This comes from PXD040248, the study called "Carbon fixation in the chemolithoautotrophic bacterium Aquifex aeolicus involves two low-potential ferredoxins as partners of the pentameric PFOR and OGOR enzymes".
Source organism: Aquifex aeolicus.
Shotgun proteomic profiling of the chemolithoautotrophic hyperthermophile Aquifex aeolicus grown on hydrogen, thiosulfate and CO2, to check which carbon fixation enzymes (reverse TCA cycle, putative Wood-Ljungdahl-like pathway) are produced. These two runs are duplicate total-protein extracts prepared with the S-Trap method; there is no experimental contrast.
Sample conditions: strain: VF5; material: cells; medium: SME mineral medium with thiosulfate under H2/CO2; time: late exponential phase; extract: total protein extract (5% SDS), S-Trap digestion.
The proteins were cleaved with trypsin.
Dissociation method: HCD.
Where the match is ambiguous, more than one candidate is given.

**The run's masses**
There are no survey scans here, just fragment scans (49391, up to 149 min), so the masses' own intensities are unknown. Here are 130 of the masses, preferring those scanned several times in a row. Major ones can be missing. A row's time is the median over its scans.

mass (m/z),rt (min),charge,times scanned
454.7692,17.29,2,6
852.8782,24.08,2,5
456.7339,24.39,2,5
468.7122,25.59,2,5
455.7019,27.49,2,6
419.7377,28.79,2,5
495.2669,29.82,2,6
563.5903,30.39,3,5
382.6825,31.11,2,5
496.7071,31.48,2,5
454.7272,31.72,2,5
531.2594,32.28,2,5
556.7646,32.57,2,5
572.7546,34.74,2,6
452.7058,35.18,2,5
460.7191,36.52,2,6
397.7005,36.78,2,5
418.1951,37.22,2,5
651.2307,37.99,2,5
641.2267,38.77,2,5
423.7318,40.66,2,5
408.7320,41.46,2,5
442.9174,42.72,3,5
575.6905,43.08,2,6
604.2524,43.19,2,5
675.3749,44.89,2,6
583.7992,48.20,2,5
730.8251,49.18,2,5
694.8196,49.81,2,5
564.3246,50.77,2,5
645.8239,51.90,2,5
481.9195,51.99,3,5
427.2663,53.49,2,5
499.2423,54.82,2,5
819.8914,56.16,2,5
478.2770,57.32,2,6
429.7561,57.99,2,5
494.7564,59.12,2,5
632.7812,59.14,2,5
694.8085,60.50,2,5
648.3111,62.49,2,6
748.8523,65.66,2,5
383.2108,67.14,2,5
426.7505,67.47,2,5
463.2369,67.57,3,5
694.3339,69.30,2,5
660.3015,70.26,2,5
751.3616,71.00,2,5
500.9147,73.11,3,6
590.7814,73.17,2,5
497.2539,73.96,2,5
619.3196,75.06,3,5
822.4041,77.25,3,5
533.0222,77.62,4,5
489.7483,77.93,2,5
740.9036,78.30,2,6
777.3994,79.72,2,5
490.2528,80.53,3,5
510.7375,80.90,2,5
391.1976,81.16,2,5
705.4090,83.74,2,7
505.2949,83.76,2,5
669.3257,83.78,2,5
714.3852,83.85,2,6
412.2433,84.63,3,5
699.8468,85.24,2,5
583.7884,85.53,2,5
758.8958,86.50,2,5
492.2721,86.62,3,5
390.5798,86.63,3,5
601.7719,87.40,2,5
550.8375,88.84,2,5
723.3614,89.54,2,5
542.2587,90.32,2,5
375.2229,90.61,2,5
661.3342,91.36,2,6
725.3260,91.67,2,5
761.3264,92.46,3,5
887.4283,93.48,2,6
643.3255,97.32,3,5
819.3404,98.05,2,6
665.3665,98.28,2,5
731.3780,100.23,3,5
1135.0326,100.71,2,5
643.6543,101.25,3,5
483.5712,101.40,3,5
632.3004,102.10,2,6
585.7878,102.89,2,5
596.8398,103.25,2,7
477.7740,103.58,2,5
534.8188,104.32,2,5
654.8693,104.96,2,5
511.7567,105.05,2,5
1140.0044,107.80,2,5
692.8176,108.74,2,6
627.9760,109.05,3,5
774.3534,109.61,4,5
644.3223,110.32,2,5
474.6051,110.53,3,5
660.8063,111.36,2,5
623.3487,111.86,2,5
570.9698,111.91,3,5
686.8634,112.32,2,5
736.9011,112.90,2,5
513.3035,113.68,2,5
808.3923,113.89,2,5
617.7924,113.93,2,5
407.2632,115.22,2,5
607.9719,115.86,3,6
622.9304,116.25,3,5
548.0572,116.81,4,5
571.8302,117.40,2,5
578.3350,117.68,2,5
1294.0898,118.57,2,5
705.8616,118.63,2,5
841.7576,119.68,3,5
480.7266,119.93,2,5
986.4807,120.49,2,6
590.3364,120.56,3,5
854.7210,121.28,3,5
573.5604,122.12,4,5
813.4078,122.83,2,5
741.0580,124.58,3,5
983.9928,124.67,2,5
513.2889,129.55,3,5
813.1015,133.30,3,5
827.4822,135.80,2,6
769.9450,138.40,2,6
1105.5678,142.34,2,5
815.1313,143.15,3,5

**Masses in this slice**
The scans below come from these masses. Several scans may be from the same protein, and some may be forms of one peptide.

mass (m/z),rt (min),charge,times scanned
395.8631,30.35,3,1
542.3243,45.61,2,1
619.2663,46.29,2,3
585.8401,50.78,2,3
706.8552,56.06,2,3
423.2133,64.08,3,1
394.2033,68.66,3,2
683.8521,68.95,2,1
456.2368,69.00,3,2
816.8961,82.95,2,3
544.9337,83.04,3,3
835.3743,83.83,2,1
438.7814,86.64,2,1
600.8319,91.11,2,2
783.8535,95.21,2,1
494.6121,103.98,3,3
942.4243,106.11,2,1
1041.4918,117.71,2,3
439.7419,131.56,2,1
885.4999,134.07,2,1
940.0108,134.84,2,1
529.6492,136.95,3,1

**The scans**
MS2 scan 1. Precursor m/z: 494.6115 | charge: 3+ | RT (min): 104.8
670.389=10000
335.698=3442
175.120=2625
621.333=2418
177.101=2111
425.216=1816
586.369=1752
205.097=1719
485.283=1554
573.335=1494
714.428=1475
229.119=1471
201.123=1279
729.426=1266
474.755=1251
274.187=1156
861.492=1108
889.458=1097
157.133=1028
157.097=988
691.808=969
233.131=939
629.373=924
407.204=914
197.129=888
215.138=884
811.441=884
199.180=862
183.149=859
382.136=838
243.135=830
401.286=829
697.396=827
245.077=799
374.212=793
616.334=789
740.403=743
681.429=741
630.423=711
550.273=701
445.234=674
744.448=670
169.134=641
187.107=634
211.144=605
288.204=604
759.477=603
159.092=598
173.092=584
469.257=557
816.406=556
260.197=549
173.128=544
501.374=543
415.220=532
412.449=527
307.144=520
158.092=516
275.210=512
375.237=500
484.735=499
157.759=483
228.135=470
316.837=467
Proposed peptide: HSLSPVFQNALIR - 99%
Peak labels: y1 = 175.12 | b6 = 621.33 | b4 = 425.22 | y5 = 586.37 | y6 = 714.43 | y7 = 861.49 | y11 2+ = 629.37 | b4-H2O = 407.20 | y3 = 401.29 | y6-NH3 = 697.40 | y2 = 288.20 | y1-NH3 = 158.09

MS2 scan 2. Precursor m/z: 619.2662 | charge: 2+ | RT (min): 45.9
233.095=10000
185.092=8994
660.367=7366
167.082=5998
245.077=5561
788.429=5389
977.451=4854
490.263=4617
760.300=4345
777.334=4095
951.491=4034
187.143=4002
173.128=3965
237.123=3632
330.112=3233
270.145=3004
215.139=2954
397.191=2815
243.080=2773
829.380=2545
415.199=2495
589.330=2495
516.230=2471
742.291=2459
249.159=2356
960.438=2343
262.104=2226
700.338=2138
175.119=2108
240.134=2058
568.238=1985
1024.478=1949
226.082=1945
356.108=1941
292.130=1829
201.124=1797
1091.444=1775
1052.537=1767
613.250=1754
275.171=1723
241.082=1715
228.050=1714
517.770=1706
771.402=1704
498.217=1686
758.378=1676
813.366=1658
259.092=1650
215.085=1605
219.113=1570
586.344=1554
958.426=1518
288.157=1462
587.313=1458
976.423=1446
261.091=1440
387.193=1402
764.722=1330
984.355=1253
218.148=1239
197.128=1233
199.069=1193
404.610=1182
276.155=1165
Proposed peptide: EMSIKEEENE - 90%
Peak labels: a2 = 233.10 | y2-NH3 = 245.08 | y8 = 977.45 | y6-NH3 = 760.30 | y6 = 777.33 | b3-H2O = 330.11 | b2-H2O = 243.08 | b7-H2O = 829.38 | b7-H2O 2+ = 415.20 | internal KEEE = 516.23 | y2 = 262.10 | b6-H2O = 700.34 | y9-NH3 = 1091.44 | b8-H2O = 958.43 | b8 = 976.42 | b2 = 261.09

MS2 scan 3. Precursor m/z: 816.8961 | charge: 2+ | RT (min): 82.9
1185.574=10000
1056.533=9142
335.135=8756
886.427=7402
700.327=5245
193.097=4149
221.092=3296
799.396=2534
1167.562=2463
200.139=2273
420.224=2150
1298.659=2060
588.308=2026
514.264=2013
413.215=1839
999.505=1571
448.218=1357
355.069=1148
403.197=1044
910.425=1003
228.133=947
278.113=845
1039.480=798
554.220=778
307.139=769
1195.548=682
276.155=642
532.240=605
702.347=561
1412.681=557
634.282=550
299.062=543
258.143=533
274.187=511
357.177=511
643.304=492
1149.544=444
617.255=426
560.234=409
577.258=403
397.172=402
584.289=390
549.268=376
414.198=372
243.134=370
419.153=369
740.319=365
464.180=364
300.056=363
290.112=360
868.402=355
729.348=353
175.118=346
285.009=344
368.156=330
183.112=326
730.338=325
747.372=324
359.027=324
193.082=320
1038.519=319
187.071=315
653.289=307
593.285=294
Proposed peptide: GYNIEGLSVGETHEK - 99%
Peak labels: y11 = 1185.57 | y10 = 1056.53 | b3 = 335.14 | y8 = 886.43 | y6 = 700.33 | a2 = 193.10 | b2 = 221.09 | y7 = 799.40 | y11-H2O = 1167.56 | internal NI-CO = 200.14 | a4 = 420.22 | y12 = 1298.66 | y4 = 514.26 | y3 = 413.22 | y9 = 999.51 | b4 = 448.22 | internal NI = 228.13 | internal YN = 278.11 | a3 = 307.14 | y2 = 276.16 | b6 = 634.28 | y2-H2O = 258.14 | internal NIE = 357.18 | y5 = 643.30 | b6-NH3 = 617.26 | b5-NH3 = 560.23 | b5 = 577.26 | y11-H2O 2+ = 584.29 | a5 = 549.27 | internal NIEG = 414.20 | internal IE = 243.13 | b7-H2O = 729.35 | internal ETH = 368.16 | b7-NH3 = 730.34 | b7 = 747.37 | y10-H2O = 1038.52 | internal EG = 187.07 | y11 2+ = 593.29

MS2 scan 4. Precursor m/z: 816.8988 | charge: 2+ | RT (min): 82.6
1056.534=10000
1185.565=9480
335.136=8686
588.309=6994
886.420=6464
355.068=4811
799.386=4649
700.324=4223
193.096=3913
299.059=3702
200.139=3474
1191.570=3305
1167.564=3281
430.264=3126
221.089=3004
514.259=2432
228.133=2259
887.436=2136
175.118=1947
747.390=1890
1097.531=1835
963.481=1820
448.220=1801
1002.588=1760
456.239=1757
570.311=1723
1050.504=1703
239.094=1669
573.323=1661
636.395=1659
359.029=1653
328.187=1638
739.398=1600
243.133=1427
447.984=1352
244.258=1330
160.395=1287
The same precursor as scan 3 and at about the same time. Recurring here: scan 3's b3, b4, y4, y6, y7, y8, y10 and y11.
Proposed peptide: GYNIEGLSVGETHEK - 99%
Peak labels: y10 = 1056.53 | y11 = 1185.57 | b3 = 335.14 | y8 = 886.42 | y7 = 799.39 | y6 = 700.32 | a2 = 193.10 | internal NI-CO = 200.14 | y11-H2O = 1167.56 | b2 = 221.09 | y4 = 514.26 | internal NI = 228.13 | b4 = 448.22 | internal IE = 243.13

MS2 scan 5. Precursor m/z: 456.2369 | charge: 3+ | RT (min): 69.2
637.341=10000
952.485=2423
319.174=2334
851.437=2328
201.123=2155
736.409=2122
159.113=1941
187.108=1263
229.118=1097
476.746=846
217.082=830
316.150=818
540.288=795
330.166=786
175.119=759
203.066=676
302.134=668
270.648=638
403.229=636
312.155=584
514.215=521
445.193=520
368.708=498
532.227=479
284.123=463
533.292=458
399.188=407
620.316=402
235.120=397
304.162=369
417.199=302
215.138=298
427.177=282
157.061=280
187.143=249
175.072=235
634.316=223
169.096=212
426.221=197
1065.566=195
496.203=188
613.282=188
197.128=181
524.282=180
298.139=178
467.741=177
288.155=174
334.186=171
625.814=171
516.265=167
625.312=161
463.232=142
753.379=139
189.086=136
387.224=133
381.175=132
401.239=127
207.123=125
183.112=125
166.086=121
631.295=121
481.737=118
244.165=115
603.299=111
Proposed peptide: VSDLTDVPHVER - 99%
Peak labels: y5 = 637.34 | y8 = 952.49 | y5 2+ = 319.17 | y7 = 851.44 | internal DL-CO = 201.12 | y6 = 736.41 | a2 = 159.11 | b2 = 187.11 | internal DL = 229.12 | y8 2+ = 476.75 | internal TD = 217.08 | internal SDL = 316.15 | y4 = 540.29 | internal DLT = 330.17 | y1 = 175.12 | internal SD = 203.07 | b3 = 302.13 | y4 2+ = 270.65 | y3 = 403.23 | internal DVP = 312.16 | internal DLTD = 445.19 | y6 2+ = 368.71 | b3-H2O = 284.12 | y9 2+ = 533.29 | y5-NH3 = 620.32 | internal PH = 235.12 | y2 = 304.16 | internal SDLT = 417.20 | internal LT = 215.14 | internal LT-CO = 187.14 | internal SD-CO = 175.07 | y11 2+ = 634.32 | b2-H2O = 169.10 | y7 2+ = 426.22 | y9 = 1065.57 | b6-H2O = 613.28 | internal VP = 197.13 | y9-H2O 2+ = 524.28 | internal SDL-H2O = 298.14 | y8-H2O 2+ = 467.74 | internal VPH = 334.19 | y11-H2O 2+ 13C = 625.81 | b5 = 516.27 | y11-H2O 2+ = 625.31 | internal PHVE = 463.23 | internal TD-CO = 189.09 | internal PH-CO = 207.12 | b6 = 631.30 | a6 = 603.30

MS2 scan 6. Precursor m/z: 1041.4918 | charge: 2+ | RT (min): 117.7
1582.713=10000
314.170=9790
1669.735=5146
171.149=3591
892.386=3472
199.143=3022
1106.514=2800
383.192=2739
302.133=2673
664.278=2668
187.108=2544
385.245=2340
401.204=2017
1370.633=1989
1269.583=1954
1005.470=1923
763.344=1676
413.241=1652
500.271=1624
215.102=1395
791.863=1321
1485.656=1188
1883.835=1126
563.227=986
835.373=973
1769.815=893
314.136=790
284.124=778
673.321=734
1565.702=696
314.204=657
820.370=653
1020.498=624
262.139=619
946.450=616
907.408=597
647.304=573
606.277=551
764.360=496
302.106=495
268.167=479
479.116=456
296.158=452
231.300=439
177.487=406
Proposed peptide: VVDVSPDTYTIEVTGDEDK - 99%
Peak labels: y14 = 1582.71 | b3 = 314.17 | y15 = 1669.74 | a2 = 171.15 | y8 = 892.39 | b2 = 199.14 | y10 = 1106.51 | internal DVS = 302.13 | y6 = 664.28 | internal VS = 187.11 | a4 = 385.25 | internal VDVS = 401.20 | y12 = 1370.63 | y11 = 1269.58 | y9 = 1005.47 | y7 = 763.34 | b4 = 413.24 | b5 = 500.27 | internal VD = 215.10 | y14 2+ = 791.86 | y13 = 1485.66 | y17 = 1883.84 | y5 = 563.23 | y15 2+ = 835.37 | internal PDT = 314.14 | internal DVS-H2O = 284.12 | y2 = 262.14 | b3-H2O = 296.16

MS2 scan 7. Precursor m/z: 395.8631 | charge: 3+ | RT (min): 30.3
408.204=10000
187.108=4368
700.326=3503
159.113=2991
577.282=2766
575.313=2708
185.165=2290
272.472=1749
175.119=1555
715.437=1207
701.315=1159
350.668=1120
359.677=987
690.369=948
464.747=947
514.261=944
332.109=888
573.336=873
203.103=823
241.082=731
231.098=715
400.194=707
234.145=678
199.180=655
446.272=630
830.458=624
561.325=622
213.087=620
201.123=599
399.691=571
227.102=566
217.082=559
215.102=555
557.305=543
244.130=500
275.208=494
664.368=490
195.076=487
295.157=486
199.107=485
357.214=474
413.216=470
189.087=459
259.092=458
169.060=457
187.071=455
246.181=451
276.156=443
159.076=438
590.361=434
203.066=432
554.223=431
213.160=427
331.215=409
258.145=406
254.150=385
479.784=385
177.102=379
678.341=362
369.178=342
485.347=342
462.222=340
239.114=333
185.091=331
Compared with scan 3, this peptide measures about 447.21 Da lighter. Shared peaks include scan 3's y2, y3, y4 and y6. Shifted by that mass: scan 3's b6 to 187.07 (b2 here).
Proposed peptide: EGLSVGETHEK - 90%
Peak labels: y6 = 700.33 | y6 2+ = 350.67 | y4 = 514.26 | y7 2+ = 400.19 | y3 = 413.22 | b2-H2O = 169.06 | b2 = 187.07 | y2 = 276.16 | a2 = 159.08 | y2-H2O = 258.15 | b4-H2O = 369.18

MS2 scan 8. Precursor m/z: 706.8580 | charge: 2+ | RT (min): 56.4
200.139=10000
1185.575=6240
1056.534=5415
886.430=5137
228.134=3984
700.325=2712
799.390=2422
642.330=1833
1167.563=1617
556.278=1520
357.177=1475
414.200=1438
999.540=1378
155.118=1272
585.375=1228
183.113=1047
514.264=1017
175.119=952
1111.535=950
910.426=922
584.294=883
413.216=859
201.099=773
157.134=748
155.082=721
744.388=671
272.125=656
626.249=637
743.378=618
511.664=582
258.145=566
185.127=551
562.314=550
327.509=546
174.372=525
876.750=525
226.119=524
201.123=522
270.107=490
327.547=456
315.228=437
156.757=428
Compared with scan 3, this peptide measures about 220.08 Da lighter. Recurring here: that scan's y3, y4, y6, y7, y8, y10 and y11. Moved by the same mass: that scan's b5 to 357.18 (b3 here), b6 to 414.20 (b4 here).
Proposed peptide: NIEGLSVGETHEK - 99%
Peak labels: a2 = 200.14 | y11 = 1185.58 | y10 = 1056.53 | y8 = 886.43 | b2 = 228.13 | y6 = 700.33 | y7 = 799.39 | y11-H2O = 1167.56 | b3 = 357.18 | b4 = 414.20 | internal LS-H2O = 183.11 | y4 = 514.26 | y11-H2O 2+ = 584.29 | y3 = 413.22 | y2-H2O = 258.15 | internal LS = 201.12

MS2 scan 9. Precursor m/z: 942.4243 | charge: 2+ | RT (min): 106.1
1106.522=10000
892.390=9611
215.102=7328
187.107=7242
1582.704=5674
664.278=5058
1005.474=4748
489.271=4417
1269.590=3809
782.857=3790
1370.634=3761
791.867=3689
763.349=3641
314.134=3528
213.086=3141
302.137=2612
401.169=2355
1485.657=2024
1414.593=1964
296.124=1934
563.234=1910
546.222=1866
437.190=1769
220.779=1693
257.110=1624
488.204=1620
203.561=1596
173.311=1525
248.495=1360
Compared with scan 6, the neutral mass is about 198.13 Da lighter. Shared peaks include scan 6's y8, y9, y10, y11, y12, y13, y14 and y14 2+. Moved by the same mass: that scan's b4 to 215.10 (b2 here), b5 to 302.14 (b3 here).
Proposed peptide: DVSPDTYTIEVTGDEDK - 99%
Peak labels: y10 = 1106.52 | y8 = 892.39 | b2 = 215.10 | a2 = 187.11 | y14 = 1582.70 | y6 = 664.28 | y9 = 1005.47 | y11 = 1269.59 | y14-H2O 2+ = 782.86 | y12 = 1370.63 | y14 2+ = 791.87 | y7 = 763.35 | internal PDT = 314.13 | internal PD = 213.09 | b3 = 302.14 | internal SPDT = 401.17 | y13 = 1485.66 | internal PDT-H2O = 296.12 | y5 = 563.23 | y4-H2O = 488.20

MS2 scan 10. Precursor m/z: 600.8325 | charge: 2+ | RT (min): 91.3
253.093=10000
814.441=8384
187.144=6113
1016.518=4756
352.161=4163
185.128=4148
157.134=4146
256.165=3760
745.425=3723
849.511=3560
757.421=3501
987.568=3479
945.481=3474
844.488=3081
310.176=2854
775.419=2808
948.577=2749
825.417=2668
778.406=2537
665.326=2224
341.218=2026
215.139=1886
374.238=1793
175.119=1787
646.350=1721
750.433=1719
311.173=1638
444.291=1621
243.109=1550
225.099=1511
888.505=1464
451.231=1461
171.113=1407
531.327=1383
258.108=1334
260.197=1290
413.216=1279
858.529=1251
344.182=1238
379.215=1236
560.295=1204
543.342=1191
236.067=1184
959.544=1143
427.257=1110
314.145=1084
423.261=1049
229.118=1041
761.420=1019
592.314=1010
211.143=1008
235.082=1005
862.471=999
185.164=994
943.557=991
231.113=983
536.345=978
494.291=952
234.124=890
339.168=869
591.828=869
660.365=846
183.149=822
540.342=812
Proposed peptide: DHVVVDIIYK - 99%
Peak labels: b2 = 253.09 | b3 = 352.16 | y7 = 849.51 | y2 = 310.18 | y8 = 948.58 | b7 = 778.41 | b6 = 665.33 | y6 = 750.43 | a2 = 225.10 | b4 = 451.23 | internal VVDI = 427.26 | y3 = 423.26 | b2-H2O = 235.08 | y4 = 536.35 | precursor-H2O 2+ = 591.83

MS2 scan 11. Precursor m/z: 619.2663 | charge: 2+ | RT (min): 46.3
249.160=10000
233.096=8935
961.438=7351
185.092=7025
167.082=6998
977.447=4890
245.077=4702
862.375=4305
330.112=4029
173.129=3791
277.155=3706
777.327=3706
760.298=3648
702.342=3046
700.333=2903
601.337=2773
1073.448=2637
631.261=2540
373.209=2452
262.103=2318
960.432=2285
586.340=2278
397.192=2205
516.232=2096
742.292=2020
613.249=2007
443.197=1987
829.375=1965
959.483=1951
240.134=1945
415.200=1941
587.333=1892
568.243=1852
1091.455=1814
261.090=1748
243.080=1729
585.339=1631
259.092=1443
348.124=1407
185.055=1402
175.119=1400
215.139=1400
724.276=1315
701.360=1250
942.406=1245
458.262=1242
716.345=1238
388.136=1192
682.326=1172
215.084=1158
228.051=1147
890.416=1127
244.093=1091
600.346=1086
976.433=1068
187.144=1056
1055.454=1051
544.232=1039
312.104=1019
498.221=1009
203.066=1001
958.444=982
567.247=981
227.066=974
Same precursor as scan 2 and at about the same time. Recurring here: scan 2's b2, b8, y2, y6 and y8.
Proposed peptide: EMSIKEEENE - 90%
Peak labels: a2 = 233.10 | y8 = 977.45 | y2-NH3 = 245.08 | b3-H2O = 330.11 | y6 = 777.33 | y6-NH3 = 760.30 | b6-H2O = 700.33 | b9-NH3 = 1073.45 | y2 = 262.10 | internal KEEE = 516.23 | b4-H2O = 443.20 | b7-H2O = 829.38 | y9-NH3 = 1091.46 | b2 = 261.09 | b2-H2O = 243.08 | b3 = 348.12 | internal SIKE = 458.26 | internal EEE = 388.14 | y7 = 890.42 | y2-H2O = 244.09 | b8 = 976.43

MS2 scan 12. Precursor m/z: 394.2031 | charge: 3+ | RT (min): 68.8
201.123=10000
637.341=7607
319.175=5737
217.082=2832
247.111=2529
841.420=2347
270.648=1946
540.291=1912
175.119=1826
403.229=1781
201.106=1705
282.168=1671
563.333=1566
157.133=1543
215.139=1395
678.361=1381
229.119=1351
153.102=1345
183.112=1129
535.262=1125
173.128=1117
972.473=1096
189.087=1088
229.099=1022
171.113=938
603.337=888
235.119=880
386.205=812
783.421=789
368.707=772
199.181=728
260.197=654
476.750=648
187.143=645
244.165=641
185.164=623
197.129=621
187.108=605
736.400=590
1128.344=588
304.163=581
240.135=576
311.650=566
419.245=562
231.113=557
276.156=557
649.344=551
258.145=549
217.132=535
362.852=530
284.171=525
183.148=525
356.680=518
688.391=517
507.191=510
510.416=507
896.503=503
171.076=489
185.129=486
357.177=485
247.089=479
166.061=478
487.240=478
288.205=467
Relative to scan 5, the neutral mass is about 186.10 Da lighter. Shared peaks include that scan's y2, y3, y4, y4 2+, y5, y5 2+, y6 2+ and y8 2+.
Proposed peptide: DLTDVPHVER - 99%
Peak labels: a2 = 201.12 | y5 = 637.34 | y5 2+ = 319.18 | internal TD = 217.08 | y4 2+ = 270.65 | y4 = 540.29 | y1 = 175.12 | y3 = 403.23 | internal LT = 215.14 | b2 = 229.12 | internal TD-CO = 189.09 | internal PH = 235.12 | y3-NH3 = 386.21 | y6 2+ = 368.71 | y8 2+ = 476.75 | internal LT-CO = 187.14 | internal VP = 197.13 | y2 = 304.16

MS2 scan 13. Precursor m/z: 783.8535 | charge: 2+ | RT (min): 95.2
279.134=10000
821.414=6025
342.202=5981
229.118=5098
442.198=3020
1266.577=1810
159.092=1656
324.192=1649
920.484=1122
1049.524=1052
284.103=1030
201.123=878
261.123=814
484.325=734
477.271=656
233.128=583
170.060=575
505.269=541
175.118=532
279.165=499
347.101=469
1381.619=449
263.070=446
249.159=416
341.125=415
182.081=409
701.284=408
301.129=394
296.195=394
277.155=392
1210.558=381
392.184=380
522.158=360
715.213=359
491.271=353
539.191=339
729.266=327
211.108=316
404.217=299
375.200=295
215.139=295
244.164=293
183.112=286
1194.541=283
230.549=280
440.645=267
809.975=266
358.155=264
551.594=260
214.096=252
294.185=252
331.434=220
Proposed peptide: WNGC[Carbamidomethyl]EVPYSVAER - 99%
Peak labels: y7 = 821.41 | y11 = 1266.58 | imm. W = 159.09 | y8 = 920.48 | y9 = 1049.52 | b2-NH3 = 284.10 | y1 = 175.12 | internal GC[Carbamidomethyl]E = 347.10 | b3-NH3 = 341.13 | b2 = 301.13 | b6-NH3 = 729.27 | y3 = 375.20

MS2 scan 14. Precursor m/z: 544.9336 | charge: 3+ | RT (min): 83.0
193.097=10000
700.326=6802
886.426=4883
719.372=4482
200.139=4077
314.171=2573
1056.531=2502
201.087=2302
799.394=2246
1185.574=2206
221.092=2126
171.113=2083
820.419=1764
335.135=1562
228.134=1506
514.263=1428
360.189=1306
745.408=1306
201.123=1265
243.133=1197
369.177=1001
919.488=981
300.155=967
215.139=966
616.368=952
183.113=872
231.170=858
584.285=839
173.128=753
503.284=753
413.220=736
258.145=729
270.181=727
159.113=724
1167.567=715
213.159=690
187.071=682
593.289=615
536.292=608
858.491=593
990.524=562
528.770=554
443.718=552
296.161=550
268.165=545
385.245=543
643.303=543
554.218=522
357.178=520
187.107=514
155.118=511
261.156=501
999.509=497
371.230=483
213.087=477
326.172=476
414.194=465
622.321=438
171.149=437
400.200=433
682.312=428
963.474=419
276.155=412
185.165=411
Same neutral mass as scan 3, in a different charge state and at about the same time. The peaks in common include scan 3's y5, y6, y7, y8, y9, y10, y11 and y11 2+.
Proposed peptide: GYNIEGLSVGETHEK - 99%
Peak labels: a2 = 193.10 | y6 = 700.33 | y8 = 886.43 | internal NI-CO = 200.14 | y10 = 1056.53 | y7 = 799.39 | y11 = 1185.57 | b2 = 221.09 | internal GL = 171.11 | b3 = 335.14 | internal NI = 228.13 | y4 = 514.26 | internal LS = 201.12 | internal IE = 243.13 | internal IEG = 300.16 | internal IE-CO = 215.14 | internal LS-H2O = 183.11 | y11-H2O 2+ = 584.29 | internal LS-CO = 173.13 | y2-H2O = 258.15 | internal SV-CO = 159.11 | y11-H2O = 1167.57 | internal EG = 187.07 | y11 2+ = 593.29 | y10 2+ = 528.77 | y8 2+ = 443.72 | y5 = 643.30 | internal NIE = 357.18 | internal SV = 187.11 | y9 = 999.51 | y7 2+ = 400.20 | y6-H2O = 682.31 | y2 = 276.16
Looks chimeric with: ETIEIELNK [z=2] - y2 = 261.16 | y4 = 503.28 | y5 = 616.37 | y6 = 745.41 | y7 = 858.49

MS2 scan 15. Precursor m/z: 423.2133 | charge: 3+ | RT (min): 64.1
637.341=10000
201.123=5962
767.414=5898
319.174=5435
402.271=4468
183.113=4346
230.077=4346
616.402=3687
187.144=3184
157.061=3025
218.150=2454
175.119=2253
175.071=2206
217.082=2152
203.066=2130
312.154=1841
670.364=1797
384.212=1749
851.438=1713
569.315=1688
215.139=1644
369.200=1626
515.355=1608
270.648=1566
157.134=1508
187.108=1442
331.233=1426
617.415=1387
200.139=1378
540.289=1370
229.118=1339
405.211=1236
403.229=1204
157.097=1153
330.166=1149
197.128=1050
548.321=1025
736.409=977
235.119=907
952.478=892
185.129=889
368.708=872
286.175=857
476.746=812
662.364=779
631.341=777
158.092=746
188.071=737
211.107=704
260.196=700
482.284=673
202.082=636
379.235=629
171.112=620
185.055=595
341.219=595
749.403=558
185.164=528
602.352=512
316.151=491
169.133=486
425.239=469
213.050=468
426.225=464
Against scan 12, this peptide measures about 87.03 Da heavier. The peaks in common include scan 12's y1, y3, y4, y4 2+, y5, y5 2+, y6 2+ and y8 2+. Shifted by that mass: that scan's b2 to 316.15 (b3 here).
Proposed peptide: SDLTDVPHVER - 99%
Peak labels: y5 = 637.34 | y5 2+ = 319.17 | y1 = 175.12 | a2 = 175.07 | b2 = 203.07 | internal DVP = 312.15 | y7 = 851.44 | y4 2+ = 270.65 | y4 = 540.29 | y3 = 403.23 | internal DLT = 330.17 | y6 = 736.41 | y8 = 952.48 | y6 2+ = 368.71 | y8 2+ = 476.75 | y1-NH3 = 158.09 | b2-H2O = 185.06 | b3 = 316.15 | y7 2+ = 426.23

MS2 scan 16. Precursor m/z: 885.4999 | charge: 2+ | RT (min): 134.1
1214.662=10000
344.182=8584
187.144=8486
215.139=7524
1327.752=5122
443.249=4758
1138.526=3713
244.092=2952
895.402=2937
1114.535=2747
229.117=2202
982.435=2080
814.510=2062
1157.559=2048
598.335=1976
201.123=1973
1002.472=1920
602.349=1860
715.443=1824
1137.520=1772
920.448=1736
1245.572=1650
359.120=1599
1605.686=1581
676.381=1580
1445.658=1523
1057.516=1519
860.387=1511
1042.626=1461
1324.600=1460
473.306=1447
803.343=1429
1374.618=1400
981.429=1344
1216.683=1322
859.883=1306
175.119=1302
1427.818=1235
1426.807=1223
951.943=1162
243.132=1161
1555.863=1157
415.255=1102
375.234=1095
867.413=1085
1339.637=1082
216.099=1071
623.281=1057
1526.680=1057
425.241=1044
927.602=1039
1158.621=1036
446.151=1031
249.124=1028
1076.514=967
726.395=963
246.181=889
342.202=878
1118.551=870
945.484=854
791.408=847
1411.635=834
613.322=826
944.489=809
Proposed peptide: TIEVIGDDIVIEQVVK - 99%
Peak labels: y11 = 1214.66 | b3 = 344.18 | a2 = 187.14 | b2 = 215.14 | y12 = 1327.75 | b4 = 443.25 | internal EV = 229.12 | y7 = 814.51 | internal EV-CO = 201.12 | y5 = 602.35 | y6 = 715.44 | y9 = 1042.63 | y4 = 473.31 | y13 13C = 1427.82 | y13 = 1426.81 | internal IE = 243.13 | y14 = 1555.86 | a4 = 415.26 | b4-H2O = 425.24 | y8 = 927.60 | y2 = 246.18 | internal IEV = 342.20

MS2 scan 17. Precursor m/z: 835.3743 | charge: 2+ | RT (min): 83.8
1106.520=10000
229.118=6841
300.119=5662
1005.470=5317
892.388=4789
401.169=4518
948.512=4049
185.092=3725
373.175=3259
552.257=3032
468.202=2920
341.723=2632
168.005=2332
Compared with scan 9, this peptide measures about 214.10 Da lighter. The peaks in common include scan 9's y8, y9 and y10.
Proposed peptide: SPDTYTIEVTGDEDK - 90%
Peak labels: y10 = 1106.52 | internal EV = 229.12 | b3 = 300.12 | y9 = 1005.47 | y8 = 892.39 | b4 = 401.17 | b2 = 185.09 | y3-H2O = 373.18

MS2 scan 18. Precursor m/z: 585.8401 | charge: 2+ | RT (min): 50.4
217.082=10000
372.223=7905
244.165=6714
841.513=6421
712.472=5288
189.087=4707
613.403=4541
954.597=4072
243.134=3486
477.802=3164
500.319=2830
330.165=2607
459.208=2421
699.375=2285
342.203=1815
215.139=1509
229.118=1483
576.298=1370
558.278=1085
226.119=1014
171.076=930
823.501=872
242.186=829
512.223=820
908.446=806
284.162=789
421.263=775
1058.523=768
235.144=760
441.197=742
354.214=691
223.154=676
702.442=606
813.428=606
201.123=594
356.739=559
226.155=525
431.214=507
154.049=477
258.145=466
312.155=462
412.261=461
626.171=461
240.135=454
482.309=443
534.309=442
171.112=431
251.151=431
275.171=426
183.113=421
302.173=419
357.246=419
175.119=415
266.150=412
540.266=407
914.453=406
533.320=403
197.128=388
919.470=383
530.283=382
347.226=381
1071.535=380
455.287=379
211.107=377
Proposed peptide: SELEVIKPQK - 99%
Peak labels: b2 = 217.08 | y3 = 372.22 | y7 = 841.51 | y6 = 712.47 | a2 = 189.09 | y5 = 613.40 | y8 = 954.60 | internal EL = 243.13 | y8 2+ = 477.80 | y4 = 500.32 | b3 = 330.17 | b4 = 459.21 | internal LEV = 342.20 | internal EL-CO = 215.14 | internal EV = 229.12 | b5 = 558.28 | internal PQ = 226.12 | y7-H2O = 823.50 | internal IK = 242.19 | y7 2+ = 421.26 | b4-H2O = 441.20 | y3-H2O = 354.21 | internal EV-CO = 201.12 | y6 2+ = 356.74 | internal KP = 226.16 | a4 = 431.21 | y2-NH3 = 258.15 | b3-H2O = 312.16 | y4-H2O = 482.31 | y2 = 275.17 | a3 = 302.17 | b5-H2O = 540.27 | y9-H2O 2+ = 533.32 | a5 = 530.28 | internal LEVI = 455.29 | internal EV-H2O = 211.11

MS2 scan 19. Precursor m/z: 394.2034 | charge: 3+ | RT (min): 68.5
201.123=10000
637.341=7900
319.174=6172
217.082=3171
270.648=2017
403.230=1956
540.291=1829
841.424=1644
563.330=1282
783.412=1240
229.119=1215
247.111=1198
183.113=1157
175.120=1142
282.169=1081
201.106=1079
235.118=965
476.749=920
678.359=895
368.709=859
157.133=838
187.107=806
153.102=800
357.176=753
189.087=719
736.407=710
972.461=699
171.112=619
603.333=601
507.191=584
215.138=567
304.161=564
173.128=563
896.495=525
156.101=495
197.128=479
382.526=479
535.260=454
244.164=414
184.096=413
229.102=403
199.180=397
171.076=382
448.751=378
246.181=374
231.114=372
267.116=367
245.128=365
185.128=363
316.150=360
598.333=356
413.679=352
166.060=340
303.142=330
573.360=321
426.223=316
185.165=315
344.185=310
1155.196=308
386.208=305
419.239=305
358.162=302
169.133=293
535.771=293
The same precursor as scan 12 and at about the same time. The peaks in common include scan 12's y2, y3, y4, y4 2+, y5, y5 2+, y6 2+ and y8 2+.
Proposed peptide: DLTDVPHVER - 99%
Peak labels: a2 = 201.12 | y5 = 637.34 | y5 2+ = 319.17 | internal TD = 217.08 | y4 2+ = 270.65 | y3 = 403.23 | y4 = 540.29 | b2 = 229.12 | y1 = 175.12 | internal PH = 235.12 | y8 2+ = 476.75 | y6 2+ = 368.71 | internal TD-CO = 189.09 | y6 = 736.41 | internal LT = 215.14 | y2 = 304.16 | internal VP = 197.13 | internal TDV = 316.15 | y7 2+ = 426.22 | y3-NH3 = 386.21 | internal VP-CO = 169.13

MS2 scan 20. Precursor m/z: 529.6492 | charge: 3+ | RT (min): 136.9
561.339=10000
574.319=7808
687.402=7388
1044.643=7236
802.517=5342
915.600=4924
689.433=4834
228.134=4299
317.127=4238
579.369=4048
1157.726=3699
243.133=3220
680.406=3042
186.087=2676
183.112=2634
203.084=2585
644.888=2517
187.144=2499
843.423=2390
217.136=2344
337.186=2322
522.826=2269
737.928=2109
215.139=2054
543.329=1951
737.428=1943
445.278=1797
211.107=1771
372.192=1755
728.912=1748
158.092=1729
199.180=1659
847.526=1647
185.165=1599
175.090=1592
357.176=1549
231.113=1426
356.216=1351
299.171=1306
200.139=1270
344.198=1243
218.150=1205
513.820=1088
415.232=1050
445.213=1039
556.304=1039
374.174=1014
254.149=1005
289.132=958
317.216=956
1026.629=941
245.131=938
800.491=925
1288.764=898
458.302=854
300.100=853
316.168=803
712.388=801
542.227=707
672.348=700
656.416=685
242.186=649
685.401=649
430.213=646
Proposed peptide: INAMIELLKPFGIK - 99%
Peak labels: y5 = 561.34 | y9 = 1044.64 | y7 = 802.52 | y8 = 915.60 | y6 = 689.43 | b2 = 228.13 | internal NAM = 317.13 | y10 2+ = 579.37 | y10 = 1157.73 | internal IE = 243.13 | y12 2+ = 680.41 | internal NA = 186.09 | internal AM = 203.08 | y11 2+ = 644.89 | internal MI-CO = 217.14 | y9 2+ = 522.83 | y13 2+ 13C = 737.93 | internal IE-CO = 215.14 | y13 2+ = 737.43 | b2-NH3 = 211.11 | y13-NH3 2+ = 728.91 | internal NA-CO = 158.09 | internal AM-CO = 175.09 | internal IEL = 356.22 | b3 = 299.17 | a2 = 200.14 | y9-H2O 2+ = 513.82 | internal PFGI = 415.23 | internal AMIE = 445.21 | internal MIE = 374.17 | y3 = 317.22 | y9-H2O = 1026.63 | internal MI = 245.13 | y11 = 1288.76 | y8 2+ = 458.30 | internal AMI = 316.17 | y2-H2O = 242.19 | b4 = 430.21

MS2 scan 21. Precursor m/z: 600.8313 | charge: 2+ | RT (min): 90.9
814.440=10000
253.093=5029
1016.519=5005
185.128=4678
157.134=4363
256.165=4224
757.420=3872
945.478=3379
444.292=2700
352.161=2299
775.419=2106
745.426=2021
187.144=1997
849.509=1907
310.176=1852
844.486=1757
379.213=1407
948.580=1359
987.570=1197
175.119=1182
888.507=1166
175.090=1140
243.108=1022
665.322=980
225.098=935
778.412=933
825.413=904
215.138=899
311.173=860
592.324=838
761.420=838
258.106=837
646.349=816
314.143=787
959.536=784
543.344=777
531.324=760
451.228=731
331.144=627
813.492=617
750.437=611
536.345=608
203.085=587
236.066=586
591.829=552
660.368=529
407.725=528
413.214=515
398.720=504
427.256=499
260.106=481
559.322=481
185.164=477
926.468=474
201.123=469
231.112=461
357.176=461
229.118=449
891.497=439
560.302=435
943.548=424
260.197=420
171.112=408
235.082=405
Same precursor as scan 10 and at about the same time. The peaks in common include that scan's b4, b6, b7, y2, y4, y6, y7 and y8.
Proposed peptide: DHVVVDIIYK - 90%
Peak labels: b2 = 253.09 | b3 = 352.16 | y7 = 849.51 | y2 = 310.18 | y8 = 948.58 | b6 = 665.32 | a2 = 225.10 | b7 = 778.41 | precursor-NH3 2+ = 592.32 | b4 = 451.23 | y6 = 750.44 | y4 = 536.35 | precursor-H2O 2+ = 591.83 | internal VVDI = 427.26 | b8 = 891.50 | b2-H2O = 235.08
Looks chimeric with: AIAMGPTDGLVR [z=2] - y1 = 175.12 | b2 = 185.13 | b3 = 256.17 | y4 = 444.29 | y5 = 559.32 | y6 = 660.37 | y7 = 757.42 | y8 = 814.44 | y9 = 945.48 | y10 = 1016.52

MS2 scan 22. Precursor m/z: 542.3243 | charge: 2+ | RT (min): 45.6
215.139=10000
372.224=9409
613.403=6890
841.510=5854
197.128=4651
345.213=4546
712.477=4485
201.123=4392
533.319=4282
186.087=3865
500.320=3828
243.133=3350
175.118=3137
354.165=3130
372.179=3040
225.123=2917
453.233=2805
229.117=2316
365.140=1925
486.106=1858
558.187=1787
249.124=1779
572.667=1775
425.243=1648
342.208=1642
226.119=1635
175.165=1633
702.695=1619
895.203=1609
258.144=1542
Compared with scan 18, the neutral mass is about 87.03 Da lighter. Recurring here: that scan's y3, y4, y5, y6 and y7. Moved by the same mass: scan 18's b3 to 243.13 (b2 here), b4 to 372.18 (b3 here).
Proposed peptide: ELEVIKPQK - 99%
Peak labels: a2 = 215.14 | y3 = 372.22 | y5 = 613.40 | y7 = 841.51 | y6 = 712.48 | internal EV-CO = 201.12 | precursor-H2O 2+ = 533.32 | y4 = 500.32 | b2 = 243.13 | b3-H2O = 354.17 | b3 = 372.18 | b2-H2O = 225.12 | b4-H2O = 453.23 | internal EV = 229.12 | internal PQ = 226.12 | y2-NH3 = 258.14

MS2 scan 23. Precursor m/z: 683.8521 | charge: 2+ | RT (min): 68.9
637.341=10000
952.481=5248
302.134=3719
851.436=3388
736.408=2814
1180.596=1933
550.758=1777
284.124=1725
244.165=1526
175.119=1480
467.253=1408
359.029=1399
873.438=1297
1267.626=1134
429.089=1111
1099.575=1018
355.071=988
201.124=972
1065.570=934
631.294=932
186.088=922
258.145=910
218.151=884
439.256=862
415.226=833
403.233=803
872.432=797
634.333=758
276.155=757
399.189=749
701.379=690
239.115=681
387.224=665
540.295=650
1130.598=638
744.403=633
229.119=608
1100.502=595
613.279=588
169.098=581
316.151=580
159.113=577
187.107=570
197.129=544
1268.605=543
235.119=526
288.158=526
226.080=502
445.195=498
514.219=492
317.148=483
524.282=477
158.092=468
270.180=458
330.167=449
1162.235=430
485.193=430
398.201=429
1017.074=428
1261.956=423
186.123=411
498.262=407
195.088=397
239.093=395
The same neutral mass as scan 5, in a different charge state and at about the same time. Recurring here: scan 5's b6, y1, y3, y5, y6, y7, y8 and y9.
Proposed peptide: VSDLTDVPHVER - 99%
Peak labels: y5 = 637.34 | y8 = 952.48 | b3 = 302.13 | y7 = 851.44 | y6 = 736.41 | y10 = 1180.60 | b3-H2O = 284.12 | y1 = 175.12 | y11 = 1267.63 | internal DL-CO = 201.12 | y9 = 1065.57 | b6 = 631.29 | y3 = 403.23 | internal DL = 229.12 | b6-H2O = 613.28 | b2-H2O = 169.10 | internal SDL = 316.15 | a2 = 159.11 | b2 = 187.11 | internal VP = 197.13 | internal PH = 235.12 | internal DLTD = 445.20 | y9-H2O 2+ = 524.28 | y1-NH3 = 158.09 | internal DLT = 330.17

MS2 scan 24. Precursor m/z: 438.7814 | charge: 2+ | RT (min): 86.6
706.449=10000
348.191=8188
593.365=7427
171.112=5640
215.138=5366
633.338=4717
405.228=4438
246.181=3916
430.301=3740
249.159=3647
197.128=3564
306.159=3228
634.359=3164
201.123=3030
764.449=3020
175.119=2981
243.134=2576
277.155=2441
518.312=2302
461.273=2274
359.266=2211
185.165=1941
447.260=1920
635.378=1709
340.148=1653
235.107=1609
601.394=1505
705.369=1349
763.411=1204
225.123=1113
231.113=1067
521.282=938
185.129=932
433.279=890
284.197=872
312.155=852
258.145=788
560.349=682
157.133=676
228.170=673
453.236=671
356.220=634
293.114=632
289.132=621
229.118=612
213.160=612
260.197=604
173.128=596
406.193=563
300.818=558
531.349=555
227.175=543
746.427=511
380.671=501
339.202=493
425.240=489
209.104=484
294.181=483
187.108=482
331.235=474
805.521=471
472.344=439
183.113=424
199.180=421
Proposed peptide: AVIYALVK - 99%
Peak labels: y6 = 706.45 | internal IYA = 348.19 | y5 = 593.37 | b2 = 171.11 | y2 = 246.18 | y4 = 430.30 | internal IYAL = 461.27 | y3 = 359.27 | b4 = 447.26 | b3 = 284.20 | y2-H2O = 228.17 | y7 = 805.52

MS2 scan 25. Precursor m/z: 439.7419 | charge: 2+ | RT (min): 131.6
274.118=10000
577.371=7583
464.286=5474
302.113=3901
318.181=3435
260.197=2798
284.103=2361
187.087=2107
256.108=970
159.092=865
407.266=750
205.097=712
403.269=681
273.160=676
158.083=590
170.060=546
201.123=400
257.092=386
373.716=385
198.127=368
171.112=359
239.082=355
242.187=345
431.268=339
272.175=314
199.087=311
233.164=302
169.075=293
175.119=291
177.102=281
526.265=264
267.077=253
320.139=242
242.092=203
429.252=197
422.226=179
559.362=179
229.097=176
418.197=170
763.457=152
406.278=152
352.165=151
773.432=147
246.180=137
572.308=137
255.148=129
Proposed peptide: DWIGFLK - 99%
Peak labels: a2 = 274.12 | y5 = 577.37 | y4 = 464.29 | b2 = 302.11 | internal IGF = 318.18 | y2 = 260.20 | b2-H2O = 284.10 | imm. W = 159.09 | y3 = 407.27 | internal GF = 205.10 | y6-NH3 2+ = 373.72 | internal IG = 171.11 | y2-H2O = 242.19 | internal IGFL = 431.27 | internal GF-CO = 177.10 | y6 = 763.46

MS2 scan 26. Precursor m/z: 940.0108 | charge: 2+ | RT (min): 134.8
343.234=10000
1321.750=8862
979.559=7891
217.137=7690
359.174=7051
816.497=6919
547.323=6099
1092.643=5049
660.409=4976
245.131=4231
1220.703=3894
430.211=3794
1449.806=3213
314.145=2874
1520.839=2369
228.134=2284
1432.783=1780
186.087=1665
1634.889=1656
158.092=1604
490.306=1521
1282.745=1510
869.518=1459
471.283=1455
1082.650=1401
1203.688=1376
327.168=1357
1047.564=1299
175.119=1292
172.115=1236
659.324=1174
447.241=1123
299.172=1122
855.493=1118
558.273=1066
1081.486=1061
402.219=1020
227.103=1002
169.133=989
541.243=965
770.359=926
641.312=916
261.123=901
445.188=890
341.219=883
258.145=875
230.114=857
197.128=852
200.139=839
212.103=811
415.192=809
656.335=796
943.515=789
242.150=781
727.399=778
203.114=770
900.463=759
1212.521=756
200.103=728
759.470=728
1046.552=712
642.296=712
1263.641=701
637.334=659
Proposed peptide: MINAQTQLYGVIGFPVK - 99%
Peak labels: y3 = 343.23 | y12 = 1321.75 | y9 = 979.56 | a2 = 217.14 | b3 = 359.17 | y8 = 816.50 | y5 = 547.32 | y10 = 1092.64 | y6 = 660.41 | b2 = 245.13 | y11 = 1220.70 | b4 = 430.21 | y13 = 1449.81 | internal NAQ = 314.15 | y14 = 1520.84 | internal IN = 228.13 | y13-NH3 = 1432.78 | internal NA = 186.09 | y15 = 1634.89 | internal NA-CO = 158.09 | y4 = 490.31 | y11-NH3 = 1203.69 | b6 = 659.32 | internal INA = 299.17 | b5 = 558.27 | a4 = 402.22 | internal PV-CO = 169.13 | b5-NH3 = 541.24 | b6-H2O = 641.31 | internal QT = 230.11 | internal PV = 197.13 | internal IN-CO = 200.14 | internal QT-H2O = 212.10 | internal NAQT = 415.19 | internal QL = 242.15 | b8 = 900.46 | internal AQ = 200.10 | y7 = 759.47 | b6-NH3 = 642.30

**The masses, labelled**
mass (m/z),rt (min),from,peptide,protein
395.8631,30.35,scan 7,EGLSVGETHEK,ilvH
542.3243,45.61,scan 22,ELEVIKPQK,ilvH
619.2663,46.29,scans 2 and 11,EMSIKEEENE,ilvH
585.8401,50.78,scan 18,SELEVIKPQK,ilvH
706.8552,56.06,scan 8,NIEGLSVGETHEK,ilvH
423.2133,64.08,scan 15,SDLTDVPHVER,ilvH
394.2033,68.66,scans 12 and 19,DLTDVPHVER,ilvH
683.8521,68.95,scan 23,VSDLTDVPHVER,ilvH
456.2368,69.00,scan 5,VSDLTDVPHVER,ilvH
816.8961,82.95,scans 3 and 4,GYNIEGLSVGETHEK,ilvH
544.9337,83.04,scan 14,GYNIEGLSVGETHEK,ilvH
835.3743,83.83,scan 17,SPDTYTIEVTGDEDK,ilvH
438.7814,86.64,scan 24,AVIYALVK,aroE
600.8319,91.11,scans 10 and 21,DHVVVDIIYK,aroE
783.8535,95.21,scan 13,WNGC[Carbamidomethyl]EVPYSVAER,aroE
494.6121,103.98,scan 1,HSLSPVFQNALIR,aroE
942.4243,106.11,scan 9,DVSPDTYTIEVTGDEDK,ilvH
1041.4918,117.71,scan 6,VVDVSPDTYTIEVTGDEDK,ilvH
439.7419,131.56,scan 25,DWIGFLK,aroE
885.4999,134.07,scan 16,TIEVIGDDIVIEQVVK,ilvH
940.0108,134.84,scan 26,MINAQTQLYGVIGFPVK,aroE
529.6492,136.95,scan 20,INAMIELLKPFGIK,ilvH

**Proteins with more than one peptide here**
- Scans 1, 10, 13, 21, 24, 25 and 26: 6 peptides of Shikimate dehydrogenase (NADP(+)) (aroE, O67049). These scans cover residues 1-30, 106-112, 137-144, 208-217 and 250-262 of its 269 residues.
- Scans 2, 3, 4, 5, 6, 7, 8, 9, 11, 12, 14, 15, 16, 17, 18, 19, 20, 22 and 23: 14 peptides of Acetolactate synthase small subunit (ilvH, O67703). These scans cover residues 8-17, 52-66, 72-87, 98-109, 138-170 and 183-192 of its 192 residues.